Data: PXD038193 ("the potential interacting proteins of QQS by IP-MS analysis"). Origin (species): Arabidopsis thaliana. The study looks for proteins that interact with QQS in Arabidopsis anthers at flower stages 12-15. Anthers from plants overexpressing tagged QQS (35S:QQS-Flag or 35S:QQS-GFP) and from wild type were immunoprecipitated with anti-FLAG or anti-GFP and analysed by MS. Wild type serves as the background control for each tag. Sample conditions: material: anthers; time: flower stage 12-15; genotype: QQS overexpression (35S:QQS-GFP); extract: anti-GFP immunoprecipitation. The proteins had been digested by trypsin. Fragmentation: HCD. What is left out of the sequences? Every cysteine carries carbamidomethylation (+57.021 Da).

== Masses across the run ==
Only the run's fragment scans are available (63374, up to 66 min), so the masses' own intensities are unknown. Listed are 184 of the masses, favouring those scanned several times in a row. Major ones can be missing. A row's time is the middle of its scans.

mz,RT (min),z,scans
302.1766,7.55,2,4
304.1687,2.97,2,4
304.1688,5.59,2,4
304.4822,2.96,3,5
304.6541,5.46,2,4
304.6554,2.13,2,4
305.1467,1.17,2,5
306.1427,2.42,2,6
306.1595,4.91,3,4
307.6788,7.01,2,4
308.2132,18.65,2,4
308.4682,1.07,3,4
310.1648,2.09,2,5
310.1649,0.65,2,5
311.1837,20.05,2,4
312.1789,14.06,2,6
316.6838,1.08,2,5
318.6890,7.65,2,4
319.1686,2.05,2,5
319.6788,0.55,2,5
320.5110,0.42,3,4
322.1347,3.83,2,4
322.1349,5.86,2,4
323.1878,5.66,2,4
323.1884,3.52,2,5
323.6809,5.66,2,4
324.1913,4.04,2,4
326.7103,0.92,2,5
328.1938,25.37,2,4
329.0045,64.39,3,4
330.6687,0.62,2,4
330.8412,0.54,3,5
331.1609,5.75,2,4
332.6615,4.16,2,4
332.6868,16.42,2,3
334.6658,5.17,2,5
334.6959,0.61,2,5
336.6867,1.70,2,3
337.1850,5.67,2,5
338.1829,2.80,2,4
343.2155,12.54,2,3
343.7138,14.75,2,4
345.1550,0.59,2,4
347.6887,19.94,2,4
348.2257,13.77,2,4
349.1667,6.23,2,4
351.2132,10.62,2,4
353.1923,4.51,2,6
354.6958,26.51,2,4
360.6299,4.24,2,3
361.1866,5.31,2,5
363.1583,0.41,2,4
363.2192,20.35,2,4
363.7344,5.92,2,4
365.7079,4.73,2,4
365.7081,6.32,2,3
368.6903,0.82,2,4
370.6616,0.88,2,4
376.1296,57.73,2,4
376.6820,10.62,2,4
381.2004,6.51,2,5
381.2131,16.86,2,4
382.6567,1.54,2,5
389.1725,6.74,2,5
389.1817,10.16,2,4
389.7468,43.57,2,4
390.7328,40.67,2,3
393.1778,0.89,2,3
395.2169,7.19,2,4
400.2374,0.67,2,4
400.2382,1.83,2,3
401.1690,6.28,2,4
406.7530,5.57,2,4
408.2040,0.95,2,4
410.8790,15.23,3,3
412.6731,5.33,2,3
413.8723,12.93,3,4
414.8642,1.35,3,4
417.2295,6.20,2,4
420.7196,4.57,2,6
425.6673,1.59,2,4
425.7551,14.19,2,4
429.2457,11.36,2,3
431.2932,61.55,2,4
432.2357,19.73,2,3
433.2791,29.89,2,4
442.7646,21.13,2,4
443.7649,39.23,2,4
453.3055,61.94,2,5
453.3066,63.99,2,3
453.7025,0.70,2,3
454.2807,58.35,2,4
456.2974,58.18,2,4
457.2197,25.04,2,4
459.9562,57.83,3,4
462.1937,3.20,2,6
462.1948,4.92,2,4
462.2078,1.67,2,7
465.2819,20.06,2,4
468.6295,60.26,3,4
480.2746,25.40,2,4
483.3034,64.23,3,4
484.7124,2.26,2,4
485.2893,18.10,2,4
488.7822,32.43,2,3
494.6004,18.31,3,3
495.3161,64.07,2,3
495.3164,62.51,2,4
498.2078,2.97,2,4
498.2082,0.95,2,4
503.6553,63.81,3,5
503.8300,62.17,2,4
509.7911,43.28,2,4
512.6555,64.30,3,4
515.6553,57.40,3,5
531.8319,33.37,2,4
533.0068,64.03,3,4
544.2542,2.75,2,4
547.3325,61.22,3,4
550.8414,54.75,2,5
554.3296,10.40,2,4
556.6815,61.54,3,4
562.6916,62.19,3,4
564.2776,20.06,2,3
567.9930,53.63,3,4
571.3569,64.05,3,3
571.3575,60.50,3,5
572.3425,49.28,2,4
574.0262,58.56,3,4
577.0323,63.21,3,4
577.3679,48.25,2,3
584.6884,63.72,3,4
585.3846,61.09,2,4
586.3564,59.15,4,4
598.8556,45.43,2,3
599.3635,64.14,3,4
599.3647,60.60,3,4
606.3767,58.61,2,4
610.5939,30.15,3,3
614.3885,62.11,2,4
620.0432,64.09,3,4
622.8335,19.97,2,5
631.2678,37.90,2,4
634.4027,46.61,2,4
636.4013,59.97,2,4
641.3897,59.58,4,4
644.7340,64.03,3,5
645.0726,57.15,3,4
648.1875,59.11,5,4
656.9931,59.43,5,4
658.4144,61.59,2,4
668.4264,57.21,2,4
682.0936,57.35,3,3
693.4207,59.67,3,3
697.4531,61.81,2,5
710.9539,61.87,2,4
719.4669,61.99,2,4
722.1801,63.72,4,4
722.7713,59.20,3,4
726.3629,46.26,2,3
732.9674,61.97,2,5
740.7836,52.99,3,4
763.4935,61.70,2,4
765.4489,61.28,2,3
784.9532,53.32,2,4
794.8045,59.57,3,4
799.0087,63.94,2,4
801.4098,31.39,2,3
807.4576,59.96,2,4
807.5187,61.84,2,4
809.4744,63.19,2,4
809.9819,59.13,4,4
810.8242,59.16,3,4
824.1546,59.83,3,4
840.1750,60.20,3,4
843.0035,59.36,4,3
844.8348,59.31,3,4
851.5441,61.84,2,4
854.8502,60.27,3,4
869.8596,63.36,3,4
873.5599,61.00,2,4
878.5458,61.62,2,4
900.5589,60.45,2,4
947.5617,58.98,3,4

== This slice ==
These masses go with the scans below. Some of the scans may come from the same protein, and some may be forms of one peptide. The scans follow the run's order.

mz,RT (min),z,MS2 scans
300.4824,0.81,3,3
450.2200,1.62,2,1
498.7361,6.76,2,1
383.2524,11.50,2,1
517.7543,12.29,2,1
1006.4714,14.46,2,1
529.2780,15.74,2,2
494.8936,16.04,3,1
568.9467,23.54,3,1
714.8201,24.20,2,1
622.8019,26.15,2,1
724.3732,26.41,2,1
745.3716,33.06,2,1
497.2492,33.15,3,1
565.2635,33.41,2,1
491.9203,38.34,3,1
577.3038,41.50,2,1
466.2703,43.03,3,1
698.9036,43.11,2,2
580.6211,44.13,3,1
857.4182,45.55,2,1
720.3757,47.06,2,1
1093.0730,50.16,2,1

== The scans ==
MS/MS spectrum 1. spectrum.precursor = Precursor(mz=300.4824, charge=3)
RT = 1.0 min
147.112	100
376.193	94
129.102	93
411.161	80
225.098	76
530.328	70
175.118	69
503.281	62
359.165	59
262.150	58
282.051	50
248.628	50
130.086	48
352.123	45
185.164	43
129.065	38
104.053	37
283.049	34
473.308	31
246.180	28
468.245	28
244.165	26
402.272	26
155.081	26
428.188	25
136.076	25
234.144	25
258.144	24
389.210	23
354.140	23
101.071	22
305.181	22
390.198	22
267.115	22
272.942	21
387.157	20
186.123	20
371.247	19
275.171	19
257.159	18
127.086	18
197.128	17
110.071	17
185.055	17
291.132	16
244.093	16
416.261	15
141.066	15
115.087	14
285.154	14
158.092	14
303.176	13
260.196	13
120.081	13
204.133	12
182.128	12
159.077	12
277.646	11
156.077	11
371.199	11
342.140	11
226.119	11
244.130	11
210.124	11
Ranking:
- SHEGINSR, 98%
Protein: Large ribosomal subunit protein eL30y (RPL30B, Q8VZ19) (or a close relative)
Peak identities:
110.071	imm H
158.092	y1-NH3
175.118	y1
225.098	b2
262.150	y2
285.154	int. GIN
354.140	b3
359.165	y3-NH3
376.193	y3
411.161	b4

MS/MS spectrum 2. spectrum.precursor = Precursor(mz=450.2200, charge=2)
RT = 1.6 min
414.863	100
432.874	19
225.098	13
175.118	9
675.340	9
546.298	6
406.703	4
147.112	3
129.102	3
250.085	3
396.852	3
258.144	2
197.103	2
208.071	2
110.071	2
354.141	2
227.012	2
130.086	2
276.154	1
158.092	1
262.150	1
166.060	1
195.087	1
Same neutral mass as scan 1, at another charge. The peaks in common include scan 1's b2, b3, y1 and y2.
Ranking:
- SHEGINSR, 98%
Protein: Large ribosomal subunit protein eL30y (RPL30B, Q8VZ19) (or a close relative)
Peak identities:
110.071	imm H
158.092	y1-NH3
175.118	y1
197.103	a2
225.098	b2
262.150	y2
354.141	b3
406.703	y7++
546.298	y5
675.340	y6

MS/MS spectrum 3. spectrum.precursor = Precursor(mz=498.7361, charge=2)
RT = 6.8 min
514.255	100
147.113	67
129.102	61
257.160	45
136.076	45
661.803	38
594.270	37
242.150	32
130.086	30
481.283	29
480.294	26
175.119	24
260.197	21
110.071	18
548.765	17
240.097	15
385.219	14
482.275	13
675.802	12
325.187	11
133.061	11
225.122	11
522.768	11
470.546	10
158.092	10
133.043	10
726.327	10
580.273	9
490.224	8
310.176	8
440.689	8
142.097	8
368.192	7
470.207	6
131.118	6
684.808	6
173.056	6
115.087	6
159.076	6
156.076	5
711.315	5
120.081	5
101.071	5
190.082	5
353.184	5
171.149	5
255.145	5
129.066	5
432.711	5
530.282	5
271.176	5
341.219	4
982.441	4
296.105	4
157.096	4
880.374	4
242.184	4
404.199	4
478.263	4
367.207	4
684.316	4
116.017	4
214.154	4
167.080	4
Ranking:
- VGVHHYNGN, 35%
- other, 65%
Protein: Large ribosomal subunit protein eL30y (RPL30B, Q8VZ19), if the peptide is right
Peak identities:
110.071	imm H
129.102	a2
133.061	y1
136.076	imm Y
157.096	b2
173.056	y2-NH3
190.082	y2
404.199	b7++
432.711	b8++
440.689	y8-NH3++
490.224	precursor-NH3++
530.282	b5
880.374	y8-NH3

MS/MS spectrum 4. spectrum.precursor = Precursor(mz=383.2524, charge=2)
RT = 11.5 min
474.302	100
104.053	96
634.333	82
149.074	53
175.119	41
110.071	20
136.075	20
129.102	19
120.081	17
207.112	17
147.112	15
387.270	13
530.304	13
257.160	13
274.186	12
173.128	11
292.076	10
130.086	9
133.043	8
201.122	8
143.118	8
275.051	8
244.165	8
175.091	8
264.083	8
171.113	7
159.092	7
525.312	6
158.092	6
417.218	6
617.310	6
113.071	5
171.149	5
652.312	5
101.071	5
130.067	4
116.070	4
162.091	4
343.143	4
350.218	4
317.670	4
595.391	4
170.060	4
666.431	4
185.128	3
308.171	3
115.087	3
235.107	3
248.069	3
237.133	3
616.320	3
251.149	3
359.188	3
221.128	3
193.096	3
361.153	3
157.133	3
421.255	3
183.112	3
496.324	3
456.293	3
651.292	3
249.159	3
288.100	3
Ranking:
- VAVHIVK, 90%
Protein: Ribulose bisphosphate carboxylase/oxygenase activase, chloroplastic (At1g73110, A0A5S9WTY3)
Peak identities:
110.071	imm H
129.102	y1-H2O
130.086	y1-NH3
143.118	a2
147.112	y1
171.113	b2
496.324	y4
595.391	y5
666.431	y6

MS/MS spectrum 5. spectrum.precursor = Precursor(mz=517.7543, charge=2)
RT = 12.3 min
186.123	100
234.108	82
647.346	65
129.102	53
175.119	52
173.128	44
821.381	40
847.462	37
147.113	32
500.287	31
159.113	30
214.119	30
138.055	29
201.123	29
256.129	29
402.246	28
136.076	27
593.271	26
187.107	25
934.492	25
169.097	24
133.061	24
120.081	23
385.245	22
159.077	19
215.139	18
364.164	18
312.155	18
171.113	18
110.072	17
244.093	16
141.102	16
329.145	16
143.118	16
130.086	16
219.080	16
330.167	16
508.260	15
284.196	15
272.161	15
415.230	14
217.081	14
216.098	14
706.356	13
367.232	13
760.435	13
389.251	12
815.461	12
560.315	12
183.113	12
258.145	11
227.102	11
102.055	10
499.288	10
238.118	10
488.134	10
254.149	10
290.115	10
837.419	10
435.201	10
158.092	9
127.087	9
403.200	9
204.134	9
Ranking:
- NVDLGTACGK, 90%
Protein: Large ribosomal subunit protein eL30y (RPL30B, Q8VZ19) (or a close relative)
Peak identities:
129.102	y1-H2O
130.086	y1-NH3
147.113	y1
186.123	a2
187.107	y2-NH3
204.134	y2
214.119	b2
254.149	int. LGT-H2O
272.161	int. LGT
329.145	b3
364.164	y3
435.201	y4
593.271	y6
706.356	y7
821.381	y8

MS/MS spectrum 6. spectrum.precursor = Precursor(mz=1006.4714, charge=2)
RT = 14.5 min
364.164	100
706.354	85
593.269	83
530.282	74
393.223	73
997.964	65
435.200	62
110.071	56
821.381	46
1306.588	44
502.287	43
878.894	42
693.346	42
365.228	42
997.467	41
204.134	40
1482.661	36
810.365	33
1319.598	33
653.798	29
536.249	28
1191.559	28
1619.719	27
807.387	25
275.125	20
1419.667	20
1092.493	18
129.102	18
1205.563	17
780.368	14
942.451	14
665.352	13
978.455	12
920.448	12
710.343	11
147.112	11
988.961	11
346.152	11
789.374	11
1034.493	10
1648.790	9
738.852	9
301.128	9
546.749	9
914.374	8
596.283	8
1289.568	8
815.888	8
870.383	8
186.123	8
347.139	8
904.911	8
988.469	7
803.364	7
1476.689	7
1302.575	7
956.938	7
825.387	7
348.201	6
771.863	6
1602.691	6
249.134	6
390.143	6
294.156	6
Compared with scan 5, this peptide measures about 977.43 Da heavier. Recurring here: that scan's y1, y2, y3, y4, y6, y7 and y8. Shifted by that mass: scan 5's b2 to 1191.559 (b11 here), b3 to 1306.588 (b12 here).
Ranking:
- VGVHHYNGNNVDLGTACGK, 99%
Protein: Large ribosomal subunit protein eL30y (RPL30B, Q8VZ19)
Peak identities:
110.071	imm H
129.102	a2
147.112	y1
186.123	y2-H2O
204.134	y2
275.125	int. HH
294.156	int. GVH
301.128	int. HY
346.152	y3-H2O
347.139	y3-NH3
364.164	y3
365.228	a4
390.143	int. GTAC
393.223	b4
435.200	y4
502.287	a5
530.282	b5
536.249	y5
546.749	b10++
593.269	y6
596.283	b11++
653.798	b12++
665.352	a6
693.346	b6
706.354	y7
710.343	b13++
738.852	b14++
780.368	b15-H2O++
789.374	b15++
803.364	y8-H2O
807.387	b7
810.365	y15++
815.888	b16-H2O++
821.381	y8
870.383	y16-NH3++
878.894	y16++
904.911	b17++
920.448	y9
956.938	y18++
978.455	b9
997.467	precursor-H2O++
997.964	precursor-NH3++
1034.493	y10
1092.493	b10
1191.559	b11
1205.563	y12
1289.568	b12-NH3
1302.575	y13-NH3
1306.588	b12
1319.598	y13
1419.667	b13
1476.689	b14
1482.661	y14
1602.691	y15-NH3
1619.719	y15
1648.790	b16

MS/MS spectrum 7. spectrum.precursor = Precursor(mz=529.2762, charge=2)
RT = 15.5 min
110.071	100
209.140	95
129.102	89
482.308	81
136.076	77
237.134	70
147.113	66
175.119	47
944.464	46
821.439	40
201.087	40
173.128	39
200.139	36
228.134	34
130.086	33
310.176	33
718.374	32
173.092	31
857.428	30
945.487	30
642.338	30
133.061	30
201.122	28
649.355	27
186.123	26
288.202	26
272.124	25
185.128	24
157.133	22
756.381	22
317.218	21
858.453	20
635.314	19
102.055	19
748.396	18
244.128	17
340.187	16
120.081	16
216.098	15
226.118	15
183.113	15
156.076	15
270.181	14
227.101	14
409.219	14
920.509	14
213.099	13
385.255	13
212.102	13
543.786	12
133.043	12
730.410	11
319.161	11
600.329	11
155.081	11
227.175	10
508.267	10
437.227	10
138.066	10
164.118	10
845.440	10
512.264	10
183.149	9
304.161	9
Ranking:
- ISTNCPPLR, 99%
Protein: Large ribosomal subunit protein eL30y (RPL30B, Q8VZ19)
Peak identities:
133.043	imm C(cam)
173.128	a2
175.119	y1
183.113	b2-H2O
201.122	b2
288.202	y2
385.255	y3
482.308	y4
642.338	y5
756.381	y6
857.428	y7
944.464	y8

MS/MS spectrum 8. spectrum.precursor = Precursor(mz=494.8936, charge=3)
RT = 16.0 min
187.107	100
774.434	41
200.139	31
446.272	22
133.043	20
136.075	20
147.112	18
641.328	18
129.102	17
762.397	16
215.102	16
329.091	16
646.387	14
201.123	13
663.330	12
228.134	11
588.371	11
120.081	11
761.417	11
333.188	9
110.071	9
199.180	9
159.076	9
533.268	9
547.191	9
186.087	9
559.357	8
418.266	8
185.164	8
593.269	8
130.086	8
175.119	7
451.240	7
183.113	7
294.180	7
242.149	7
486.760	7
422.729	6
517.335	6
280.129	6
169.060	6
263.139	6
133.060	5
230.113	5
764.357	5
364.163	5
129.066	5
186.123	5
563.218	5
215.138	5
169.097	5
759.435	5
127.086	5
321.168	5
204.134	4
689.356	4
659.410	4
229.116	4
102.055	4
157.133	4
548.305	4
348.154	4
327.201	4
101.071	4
Compared with scan 5, the neutral mass is about 448.16 Da heavier. The peaks in common include scan 5's y1, y2, y3 and y6.
Ranking:
- YNGNNVDLGTACGK, 90%
Protein: Large ribosomal subunit protein eL30y (RPL30B, Q8VZ19) (or a close relative)
Peak identities:
129.102	y1-H2O
130.086	y1-NH3
133.043	imm C(cam)
136.075	imm Y
147.112	y1
186.123	y2-H2O
187.107	y2-NH3
204.134	y2
230.113	int. GTA
364.163	y3
563.218	b5
593.269	y6

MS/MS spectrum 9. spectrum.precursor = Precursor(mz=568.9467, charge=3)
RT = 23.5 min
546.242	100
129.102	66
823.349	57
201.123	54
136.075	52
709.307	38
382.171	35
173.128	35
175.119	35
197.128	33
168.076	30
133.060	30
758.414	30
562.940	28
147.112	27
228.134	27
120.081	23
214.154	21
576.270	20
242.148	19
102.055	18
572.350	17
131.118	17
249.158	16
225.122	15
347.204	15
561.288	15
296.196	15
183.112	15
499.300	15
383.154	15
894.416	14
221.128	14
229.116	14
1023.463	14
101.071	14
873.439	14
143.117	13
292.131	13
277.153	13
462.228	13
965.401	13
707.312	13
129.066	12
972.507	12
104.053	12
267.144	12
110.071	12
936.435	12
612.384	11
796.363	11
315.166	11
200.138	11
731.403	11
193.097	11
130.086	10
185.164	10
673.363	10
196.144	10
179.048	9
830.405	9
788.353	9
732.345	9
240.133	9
Ranking:
- QIEQLKEEMNDATR, 98%
Protein: Vacuolar sorting protein 18 (VPS18, F4IDS7)
Peak identities:
101.071	a1
102.055	imm E
104.053	imm M
175.119	y1
214.154	a2
225.122	b2-NH3
242.148	b2
347.204	y3
462.228	y4
562.940	precursor-H2O+++
576.270	y5
707.312	y6
732.345	y12++
965.401	y8

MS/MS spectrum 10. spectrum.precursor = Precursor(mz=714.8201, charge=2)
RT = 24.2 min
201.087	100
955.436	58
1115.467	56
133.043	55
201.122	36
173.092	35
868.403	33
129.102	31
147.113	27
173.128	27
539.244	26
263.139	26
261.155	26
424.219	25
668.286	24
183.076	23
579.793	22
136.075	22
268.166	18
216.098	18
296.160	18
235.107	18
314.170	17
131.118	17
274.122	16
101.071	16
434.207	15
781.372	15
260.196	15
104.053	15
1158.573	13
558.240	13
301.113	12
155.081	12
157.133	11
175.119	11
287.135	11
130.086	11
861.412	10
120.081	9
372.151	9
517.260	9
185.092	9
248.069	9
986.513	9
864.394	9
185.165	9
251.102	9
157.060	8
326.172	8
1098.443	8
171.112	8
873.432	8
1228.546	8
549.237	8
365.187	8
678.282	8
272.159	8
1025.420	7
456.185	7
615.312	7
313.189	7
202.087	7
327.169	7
Ranking:
- EAICSSLEDYNK, 99%
Protein: Vacuolar sorting protein 18 (VPS18, F4IDS7)
Peak identities:
129.102	y1-H2O
130.086	y1-NH3
133.043	imm C(cam)
136.075	imm Y
147.113	y1
173.092	a2
173.128	int. SL-CO
183.076	b2-H2O
201.087	b2
201.122	int. SL
248.069	int. CS
261.155	y2
274.122	int. IC
296.160	b3-H2O
314.170	b3
424.219	y3
539.244	y4
549.237	y9-H2O++
558.240	y9++
668.286	y5
781.372	y6
868.403	y7
955.436	y8
1098.443	y9-NH3
1115.467	y9
1228.546	y10

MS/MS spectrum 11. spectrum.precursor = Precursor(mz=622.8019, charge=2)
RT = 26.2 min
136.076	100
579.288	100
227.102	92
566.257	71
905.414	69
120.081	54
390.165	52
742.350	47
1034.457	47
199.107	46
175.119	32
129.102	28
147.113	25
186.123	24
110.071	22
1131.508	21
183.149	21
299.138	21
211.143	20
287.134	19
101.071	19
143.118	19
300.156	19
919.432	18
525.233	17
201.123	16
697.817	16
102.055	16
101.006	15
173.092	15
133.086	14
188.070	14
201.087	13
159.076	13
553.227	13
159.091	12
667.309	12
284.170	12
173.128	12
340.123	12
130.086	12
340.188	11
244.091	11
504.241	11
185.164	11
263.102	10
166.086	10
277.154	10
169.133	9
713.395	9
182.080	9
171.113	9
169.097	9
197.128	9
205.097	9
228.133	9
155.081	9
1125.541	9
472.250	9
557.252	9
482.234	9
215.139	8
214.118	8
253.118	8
Ranking:
- IPEYYPYGSR, 99%
Protein: Glucose-6-phosphate 1-dehydrogenase 2, chloroplastic (G6PD2, Q9FY99)
Peak identities:
102.055	imm E
136.076	imm Y
175.119	y1
183.149	a2
211.143	b2
340.188	b3
390.165	int. PEY
482.234	y4
553.227	int. PEYY
557.252	y9-H2O++
566.257	y9++
579.288	y5
742.350	y6
905.414	y7
1034.457	y8
1131.508	y9

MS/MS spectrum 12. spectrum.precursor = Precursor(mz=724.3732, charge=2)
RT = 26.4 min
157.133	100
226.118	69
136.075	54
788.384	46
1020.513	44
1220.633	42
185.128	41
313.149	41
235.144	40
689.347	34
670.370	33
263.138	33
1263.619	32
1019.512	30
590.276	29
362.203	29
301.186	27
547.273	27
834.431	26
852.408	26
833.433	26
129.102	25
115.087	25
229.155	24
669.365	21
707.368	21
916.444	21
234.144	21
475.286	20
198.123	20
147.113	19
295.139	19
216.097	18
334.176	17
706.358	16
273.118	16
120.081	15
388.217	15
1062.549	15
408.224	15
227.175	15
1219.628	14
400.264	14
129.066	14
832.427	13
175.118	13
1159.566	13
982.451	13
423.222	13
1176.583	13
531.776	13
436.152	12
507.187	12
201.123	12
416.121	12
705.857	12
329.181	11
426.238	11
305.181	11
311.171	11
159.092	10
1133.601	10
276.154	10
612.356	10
Ranking:
- AISGGPLYVSDSPGK, 99%
Protein: Probable galactinol--sucrose galactosyltransferase 6 (RFS6, Q8RX87)
Peak identities:
129.102	y1-H2O
136.075	imm Y
147.113	y1
157.133	a2
185.128	b2
301.186	y3
311.171	b4-H2O
329.181	b4
388.217	y4
531.776	y10++
590.276	y6
689.347	y7
852.408	y8
1062.549	y10
1159.566	y12-NH3
1176.583	y12
1263.619	y13

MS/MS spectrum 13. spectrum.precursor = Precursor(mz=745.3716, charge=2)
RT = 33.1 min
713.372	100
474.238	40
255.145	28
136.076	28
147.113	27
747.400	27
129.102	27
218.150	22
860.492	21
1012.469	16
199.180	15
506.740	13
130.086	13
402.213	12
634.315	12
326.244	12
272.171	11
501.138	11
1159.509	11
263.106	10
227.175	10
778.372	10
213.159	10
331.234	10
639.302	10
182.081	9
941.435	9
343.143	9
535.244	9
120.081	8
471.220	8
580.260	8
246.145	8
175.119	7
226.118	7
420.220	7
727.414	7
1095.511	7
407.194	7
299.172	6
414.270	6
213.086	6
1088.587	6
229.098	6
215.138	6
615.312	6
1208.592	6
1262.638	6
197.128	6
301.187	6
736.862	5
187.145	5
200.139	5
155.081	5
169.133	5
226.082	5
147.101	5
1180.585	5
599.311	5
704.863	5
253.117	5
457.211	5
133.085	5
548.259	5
Ranking:
- RSEIEYYAM[Oxidation]LAK, 99%
Protein: Large ribosomal subunit protein eL30y (RPL30B, Q8VZ19) (or a close relative)
Peak identities:
129.102	y1-H2O
130.086	y1-NH3
136.076	imm Y
147.113	y1
200.139	y2-H2O
218.150	y2
331.234	y3
414.270	y4-CH4SO
471.220	b7++
506.740	b8++
580.260	b9++
615.312	b5
713.372	precursor-CH4SO++
736.862	precursor-NH3++
778.372	b6
941.435	b7
1012.469	b8
1095.511	b9-CH4SO
1159.509	b9
1208.592	b10-CH4SO

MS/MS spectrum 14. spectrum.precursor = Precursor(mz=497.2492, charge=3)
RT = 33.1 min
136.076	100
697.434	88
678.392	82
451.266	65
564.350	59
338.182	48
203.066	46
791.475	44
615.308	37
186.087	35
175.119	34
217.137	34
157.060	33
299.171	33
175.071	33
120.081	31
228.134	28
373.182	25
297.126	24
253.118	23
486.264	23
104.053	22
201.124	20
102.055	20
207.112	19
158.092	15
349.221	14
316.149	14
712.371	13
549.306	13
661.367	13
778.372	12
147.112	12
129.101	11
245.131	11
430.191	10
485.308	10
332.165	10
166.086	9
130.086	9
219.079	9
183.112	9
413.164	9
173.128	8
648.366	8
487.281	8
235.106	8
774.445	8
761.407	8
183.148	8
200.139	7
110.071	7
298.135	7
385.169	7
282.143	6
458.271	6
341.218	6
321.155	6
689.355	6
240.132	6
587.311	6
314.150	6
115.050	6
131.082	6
The same neutral mass as scan 13, in a different charge state and at about the same time. Shared peaks include that scan's b5, b6 and y1.
Ranking:
- RSEIEYYAM[Oxidation]LAK, 99%
Protein: Large ribosomal subunit protein eL30y (RPL30B, Q8VZ19) (or a close relative)
Peak identities:
102.055	imm E
104.053	imm M
129.101	y1-H2O
130.086	y1-NH3
136.076	imm Y
147.112	y1
200.139	y2-H2O
201.124	y2-NH3
332.165	int. AM[Oxidation]L
373.182	b3
458.271	a4
485.308	y5-CH4SO
486.264	b4
549.306	y5
587.311	a5
615.308	b5
648.366	y6-CH4SO
712.371	y6
778.372	b6

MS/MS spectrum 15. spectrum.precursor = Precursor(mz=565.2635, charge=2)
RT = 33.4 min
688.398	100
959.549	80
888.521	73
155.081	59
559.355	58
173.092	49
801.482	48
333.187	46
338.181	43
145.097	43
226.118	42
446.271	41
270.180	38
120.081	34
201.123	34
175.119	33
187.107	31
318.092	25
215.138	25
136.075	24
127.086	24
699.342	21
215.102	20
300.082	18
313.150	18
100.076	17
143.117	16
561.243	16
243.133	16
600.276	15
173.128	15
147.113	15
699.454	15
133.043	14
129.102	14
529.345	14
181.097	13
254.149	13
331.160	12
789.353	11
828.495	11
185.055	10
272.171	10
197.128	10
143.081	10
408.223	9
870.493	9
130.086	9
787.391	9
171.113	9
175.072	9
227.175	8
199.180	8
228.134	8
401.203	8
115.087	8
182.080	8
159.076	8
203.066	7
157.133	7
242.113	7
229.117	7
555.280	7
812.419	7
Ranking:
- DSDIVFDYR, 99%
Protein: Ribulose bisphosphate carboxylase/oxygenase activase, chloroplastic (At1g73110, A0A5S9WTY3)
Peak identities:
120.081	imm F
136.075	imm Y
175.072	a2
175.119	y1
185.055	b2-H2O
203.066	b2
300.082	b3-H2O
318.092	b3
338.181	y2
600.276	y4
699.342	y5

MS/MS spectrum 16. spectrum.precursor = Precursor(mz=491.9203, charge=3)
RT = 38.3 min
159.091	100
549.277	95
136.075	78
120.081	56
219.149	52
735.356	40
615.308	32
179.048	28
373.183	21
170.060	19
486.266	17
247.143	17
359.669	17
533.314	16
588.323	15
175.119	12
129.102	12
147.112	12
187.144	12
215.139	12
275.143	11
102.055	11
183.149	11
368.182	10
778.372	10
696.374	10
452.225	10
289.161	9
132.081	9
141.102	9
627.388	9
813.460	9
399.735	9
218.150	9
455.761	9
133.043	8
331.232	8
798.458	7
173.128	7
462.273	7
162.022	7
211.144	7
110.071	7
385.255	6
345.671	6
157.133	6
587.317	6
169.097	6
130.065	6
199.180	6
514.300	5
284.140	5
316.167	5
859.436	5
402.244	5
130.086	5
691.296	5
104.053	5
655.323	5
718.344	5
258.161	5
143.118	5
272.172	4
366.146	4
Compared with scan 14, this peptide measures about 15.99 Da lighter. The peaks in common include scan 14's b3, b4, b5, b6 and y1. Moved by the same mass: that scan's y5 to 533.314, y6 to 696.374.
Ranking:
- RSEIEYYAMLAK, 99%
Protein: Large ribosomal subunit protein eL30y (RPL30B, Q8VZ19) (or a close relative)
Peak identities:
102.055	imm E
104.053	imm M
129.102	y1-H2O
130.086	y1-NH3
136.075	imm Y
147.112	y1
218.150	y2
316.167	int. AML
331.232	y3
366.146	int. YAM
373.183	b3
462.273	y4
486.266	b4
533.314	y5
587.317	a5
615.308	b5
696.374	y6
778.372	b6
859.436	y7
Likely interfering peptide: FVWPYGGR, charge 2, m/z 491.25; its peaks: y1 175.119, b2 247.143, y3 289.161, y4 452.225, y5 549.277, y6 735.356

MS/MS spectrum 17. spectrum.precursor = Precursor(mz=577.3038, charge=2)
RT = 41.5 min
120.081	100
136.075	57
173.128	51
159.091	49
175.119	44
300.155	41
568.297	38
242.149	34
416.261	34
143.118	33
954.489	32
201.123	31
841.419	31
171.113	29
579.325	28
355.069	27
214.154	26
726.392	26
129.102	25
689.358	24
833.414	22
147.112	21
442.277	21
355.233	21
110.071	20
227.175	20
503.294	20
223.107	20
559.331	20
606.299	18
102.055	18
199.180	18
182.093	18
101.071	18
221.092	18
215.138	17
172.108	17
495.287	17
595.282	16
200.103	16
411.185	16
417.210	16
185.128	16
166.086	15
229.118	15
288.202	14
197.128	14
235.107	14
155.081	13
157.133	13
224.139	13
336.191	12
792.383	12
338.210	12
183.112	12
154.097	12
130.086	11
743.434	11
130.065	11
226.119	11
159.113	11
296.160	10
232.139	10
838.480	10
Ranking:
- QALDFYGALR, 99%
Protein: Ribulose bisphosphate carboxylase/oxygenase activase, chloroplastic (At1g73110, A0A5S9WTY3)
Peak identities:
101.071	a1
120.081	imm F
136.075	imm Y
172.108	a2
175.119	y1
182.093	b2-H2O
200.103	b2
242.149	int. GAL
288.202	y2
296.160	b3-NH3
300.155	int. ALD
411.185	b4-NH3
416.261	y4
568.297	precursor-H2O++
579.325	y5
726.392	y6
841.419	y7

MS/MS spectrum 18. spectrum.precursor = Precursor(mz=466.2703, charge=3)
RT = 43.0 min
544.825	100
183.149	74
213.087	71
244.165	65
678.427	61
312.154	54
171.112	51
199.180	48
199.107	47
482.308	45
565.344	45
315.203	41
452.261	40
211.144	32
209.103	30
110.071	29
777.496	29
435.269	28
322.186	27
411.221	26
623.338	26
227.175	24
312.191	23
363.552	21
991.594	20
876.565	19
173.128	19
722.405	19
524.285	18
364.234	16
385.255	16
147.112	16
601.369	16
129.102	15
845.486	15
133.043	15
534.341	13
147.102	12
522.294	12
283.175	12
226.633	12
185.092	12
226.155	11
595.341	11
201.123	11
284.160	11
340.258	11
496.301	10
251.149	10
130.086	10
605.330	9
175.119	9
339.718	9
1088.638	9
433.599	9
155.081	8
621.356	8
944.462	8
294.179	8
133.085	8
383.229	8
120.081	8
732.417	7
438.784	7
Against scan 7, the neutral mass is about 339.25 Da heavier. Recurring here: that scan's y1, y3, y4 and y8.
Ranking:
- LILISTNCPPLR, 90%
Protein: Large ribosomal subunit protein eL30y (RPL30B, Q8VZ19)
Peak identities:
133.043	imm C(cam)
175.119	y1
199.180	a2
227.175	b2
340.258	b3
385.255	y3
482.308	y4
944.462	y8

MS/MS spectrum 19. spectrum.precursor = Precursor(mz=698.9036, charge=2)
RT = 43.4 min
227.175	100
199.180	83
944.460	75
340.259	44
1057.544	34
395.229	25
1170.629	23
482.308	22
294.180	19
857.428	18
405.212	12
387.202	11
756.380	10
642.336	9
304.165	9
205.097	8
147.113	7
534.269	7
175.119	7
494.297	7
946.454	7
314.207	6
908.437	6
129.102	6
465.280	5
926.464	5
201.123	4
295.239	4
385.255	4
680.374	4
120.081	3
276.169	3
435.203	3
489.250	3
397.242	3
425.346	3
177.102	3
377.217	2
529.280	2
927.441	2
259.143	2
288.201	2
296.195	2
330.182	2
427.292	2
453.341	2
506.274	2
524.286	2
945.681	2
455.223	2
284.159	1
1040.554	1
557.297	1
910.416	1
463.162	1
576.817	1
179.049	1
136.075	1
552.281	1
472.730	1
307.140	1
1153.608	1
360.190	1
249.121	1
The same neutral mass as scan 18, in a different charge state and at about the same time. The peaks in common include that scan's b2, b3, y1, y3, y4 and y8.
Ranking:
- LILISTNCPPLR, 99%
Protein: Large ribosomal subunit protein eL30y (RPL30B, Q8VZ19)
Peak identities:
175.119	y1
199.180	a2
201.123	int. IS
227.175	b2
288.201	y2
296.195	int. LIS-H2O
314.207	int. LIS
340.259	b3
385.255	y3
425.346	a4
427.292	int. ILIS
453.341	b4
463.162	int. STNC
465.280	y4-NH3
472.730	y8++
482.308	y4
529.280	y9++
576.817	y10-H2O++
642.336	y5
756.380	y6
857.428	y7
927.441	y8-NH3
944.460	y8
1057.544	y9
1153.608	y10-NH3
1170.629	y10

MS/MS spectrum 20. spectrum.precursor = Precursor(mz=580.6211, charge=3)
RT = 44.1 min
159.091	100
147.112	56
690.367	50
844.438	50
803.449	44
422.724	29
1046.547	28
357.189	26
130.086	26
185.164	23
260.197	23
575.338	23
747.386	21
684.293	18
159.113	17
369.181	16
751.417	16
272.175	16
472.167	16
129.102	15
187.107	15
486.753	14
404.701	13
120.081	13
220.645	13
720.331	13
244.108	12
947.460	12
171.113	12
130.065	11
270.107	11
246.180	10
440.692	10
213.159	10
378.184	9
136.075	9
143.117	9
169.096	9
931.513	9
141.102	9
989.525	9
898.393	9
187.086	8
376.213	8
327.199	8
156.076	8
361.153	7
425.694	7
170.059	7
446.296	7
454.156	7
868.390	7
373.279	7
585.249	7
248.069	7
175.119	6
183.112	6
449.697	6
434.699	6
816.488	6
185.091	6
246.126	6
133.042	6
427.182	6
Ranking:
- VSCLSIVDPGDSDIIK, carrying a sodium ion in place of a proton (+21.982 Da) at an undetermined site, 90%
Protein: Large ribosomal subunit protein eL30y (RPL30B, Q8VZ19) (or a close relative)
Peak identities:
129.102	y1-H2O
130.086	y1-NH3
133.042	imm C(cam)
147.112	y1
159.113	a2
169.096	b2-H2O
187.107	b2
260.197	y2
270.107	int. PGD
361.153	int. SCL
373.279	y3
422.724	y8++
472.167	int. PGDSD
575.338	y5
585.249	int. PGDSDI
690.367	y6
747.386	y7
844.438	y8

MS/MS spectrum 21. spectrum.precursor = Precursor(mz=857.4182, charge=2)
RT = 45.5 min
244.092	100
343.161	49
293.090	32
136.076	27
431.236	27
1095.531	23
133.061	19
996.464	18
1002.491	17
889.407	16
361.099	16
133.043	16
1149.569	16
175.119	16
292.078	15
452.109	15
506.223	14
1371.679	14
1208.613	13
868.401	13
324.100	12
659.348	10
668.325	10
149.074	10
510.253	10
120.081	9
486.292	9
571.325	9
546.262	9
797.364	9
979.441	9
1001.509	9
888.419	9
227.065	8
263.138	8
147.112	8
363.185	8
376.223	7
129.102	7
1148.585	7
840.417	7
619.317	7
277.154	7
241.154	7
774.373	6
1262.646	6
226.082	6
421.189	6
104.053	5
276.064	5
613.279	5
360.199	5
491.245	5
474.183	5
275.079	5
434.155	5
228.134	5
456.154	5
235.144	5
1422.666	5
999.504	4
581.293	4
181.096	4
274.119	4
Ranking:
- DQVYLVQAESAFTDK, 99%
Protein: Vacuolar sorting protein 18 (VPS18, F4IDS7)
Peak identities:
120.081	imm F
129.102	y1-H2O
136.076	imm Y
147.112	y1
226.082	b2-H2O
227.065	b2-NH3
228.134	int. QV
235.144	int. VY-CO
244.092	b2
263.138	int. VY
277.154	int. YL
343.161	b3
363.185	y3
376.223	int. VYL
506.223	b4
510.253	y4
581.293	y5
668.325	y6
797.364	y7
868.401	y8
979.441	y9-NH3
996.464	y9
1095.531	y10
1208.613	y11
1371.679	y12

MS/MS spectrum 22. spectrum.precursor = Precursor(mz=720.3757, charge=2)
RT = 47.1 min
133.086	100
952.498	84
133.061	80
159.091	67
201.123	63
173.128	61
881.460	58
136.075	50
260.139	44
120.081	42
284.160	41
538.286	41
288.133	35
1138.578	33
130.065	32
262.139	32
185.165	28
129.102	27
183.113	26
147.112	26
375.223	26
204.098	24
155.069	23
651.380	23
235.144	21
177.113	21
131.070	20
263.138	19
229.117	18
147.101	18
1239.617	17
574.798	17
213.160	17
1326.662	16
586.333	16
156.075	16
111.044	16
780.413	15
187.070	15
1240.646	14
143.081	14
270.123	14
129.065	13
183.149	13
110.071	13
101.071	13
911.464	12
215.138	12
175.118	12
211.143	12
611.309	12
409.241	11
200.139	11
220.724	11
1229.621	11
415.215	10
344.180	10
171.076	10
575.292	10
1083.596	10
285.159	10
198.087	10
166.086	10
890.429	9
Ranking:
- ISTWATELYLDK, 99%
Protein: Vacuolar sorting protein 18 (VPS18, F4IDS7)
Peak identities:
129.102	y1-H2O
136.075	imm Y
147.112	y1
159.091	imm W
173.128	a2
183.113	b2-H2O
201.123	b2
229.117	int. LD
260.139	int. TW-CO
262.139	y2
270.123	int. TW-H2O
284.160	b3-H2O
288.133	int. TW
344.180	int. TEL
375.223	y3
415.215	int. ATEL
538.286	y4
611.309	y10-H2O++
780.413	y6
881.460	y7
952.498	y8
1138.578	y9
1239.617	y10
1326.662	y11

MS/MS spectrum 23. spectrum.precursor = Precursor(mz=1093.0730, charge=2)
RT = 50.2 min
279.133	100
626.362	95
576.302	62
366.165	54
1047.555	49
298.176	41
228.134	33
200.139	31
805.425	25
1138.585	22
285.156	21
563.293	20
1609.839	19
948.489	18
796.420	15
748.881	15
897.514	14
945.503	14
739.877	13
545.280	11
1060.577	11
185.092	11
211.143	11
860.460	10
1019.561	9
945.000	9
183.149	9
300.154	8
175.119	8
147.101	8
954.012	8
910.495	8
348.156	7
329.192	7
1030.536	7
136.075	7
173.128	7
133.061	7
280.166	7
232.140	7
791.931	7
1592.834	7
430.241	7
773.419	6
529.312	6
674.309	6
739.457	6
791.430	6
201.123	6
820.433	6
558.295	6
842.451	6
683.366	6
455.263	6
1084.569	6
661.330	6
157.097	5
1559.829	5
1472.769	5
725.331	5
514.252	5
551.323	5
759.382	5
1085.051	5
Ranking:
- NIGLGLDQHVPGHGTIPLSPY, 98%
Protein: Small ribosomal subunit protein cS23z (At1g68590, Q9SX22)
Peak identities:
136.075	imm Y
157.097	int. SP-CO
173.128	int. LS-CO
183.149	int. IP-CO
185.092	int. SP
200.139	a2
201.123	int. LS
211.143	int. IP
228.134	b2
279.133	y2
280.166	int. PLS-H2O
285.156	b3
298.176	int. PLS
348.156	y3-H2O
366.165	y3
455.263	b5
551.323	b6-NH3
558.295	y5-H2O
563.293	int. PGHGTI
576.302	y5
661.330	b13-NH3++
683.366	b7
739.877	b15-H2O++
748.881	b15++
796.420	b16-H2O++
805.425	b16++
910.495	b18++
945.000	b19-H2O++
945.503	b19-NH3++
948.489	b9
954.012	b19++
1019.561	a10
1030.536	b10-NH3
1047.555	b10
1084.569	precursor-NH3++
1138.585	y11
1609.839	b16

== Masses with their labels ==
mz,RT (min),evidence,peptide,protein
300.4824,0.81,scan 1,SHEGINSR,RPL30B (or a close relative)
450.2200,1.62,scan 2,SHEGINSR,RPL30B (or a close relative)
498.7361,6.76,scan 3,VGVHHYNGN (only a guess),"RPL30B, if the peptide is right"
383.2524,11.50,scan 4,VAVHIVK,"Ribulose bisphosphate carboxylase/oxygenase activase, chloroplastic (A0A5S9WTY3)"
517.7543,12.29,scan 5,NVDLGTACGK,RPL30B (or a close relative)
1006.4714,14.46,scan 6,VGVHHYNGNNVDLGTACGK,RPL30B
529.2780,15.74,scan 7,ISTNCPPLR,RPL30B
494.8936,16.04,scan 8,YNGNNVDLGTACGK,RPL30B (or a close relative)
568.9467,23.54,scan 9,QIEQLKEEMNDATR,VPS18
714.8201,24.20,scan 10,EAICSSLEDYNK,VPS18
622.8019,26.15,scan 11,IPEYYPYGSR,G6PD2
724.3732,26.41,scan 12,AISGGPLYVSDSPGK,RFS6
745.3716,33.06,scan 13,RSEIEYYAM[Oxidation]LAK,RPL30B (or a close relative)
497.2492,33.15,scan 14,RSEIEYYAM[Oxidation]LAK,RPL30B (or a close relative)
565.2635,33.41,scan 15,DSDIVFDYR,"Ribulose bisphosphate carboxylase/oxygenase activase, chloroplastic (A0A5S9WTY3)"
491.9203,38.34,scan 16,RSEIEYYAMLAK,RPL30B (or a close relative)
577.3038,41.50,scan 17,QALDFYGALR,"Ribulose bisphosphate carboxylase/oxygenase activase, chloroplastic (A0A5S9WTY3)"
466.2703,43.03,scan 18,LILISTNCPPLR,RPL30B
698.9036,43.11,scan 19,LILISTNCPPLR,RPL30B
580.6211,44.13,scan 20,VSCLSIVDPGDSDIIK with a sodium ion in place of a proton (+21.982 Da); the site is not settled,RPL30B (or a close relative)
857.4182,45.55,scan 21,DQVYLVQAESAFTDK,VPS18
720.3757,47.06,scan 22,ISTWATELYLDK,VPS18
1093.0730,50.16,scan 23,NIGLGLDQHVPGHGTIPLSPY,At1g68590

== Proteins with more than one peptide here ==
- Scans 1, 2, 5, 6, 7, 8, 13, 14, 16, 18, 19 and 20: 8 peptides of Large ribosomal subunit protein eL30y (RPL30B, Q8VZ19). These scans cover residues 10-17, 45-87 and 91-106 of its 112 residues. 5 of the peptides could also come from a close relative. Scan 3 may belong here too.
- Scans 4, 15 and 17: 3 peptides of Ribulose bisphosphate carboxylase/oxygenase activase, chloroplastic (At1g73110, A0A5S9WTY3). These scans cover residues 114-122, 146-152 and 347-356 of its 432 residues.
- Scans 9, 10, 21 and 22: 4 peptides of Vacuolar sorting protein 18 (VPS18, F4IDS7). These scans cover residues 391-405, 461-472 and 786-811 of its 988 residues.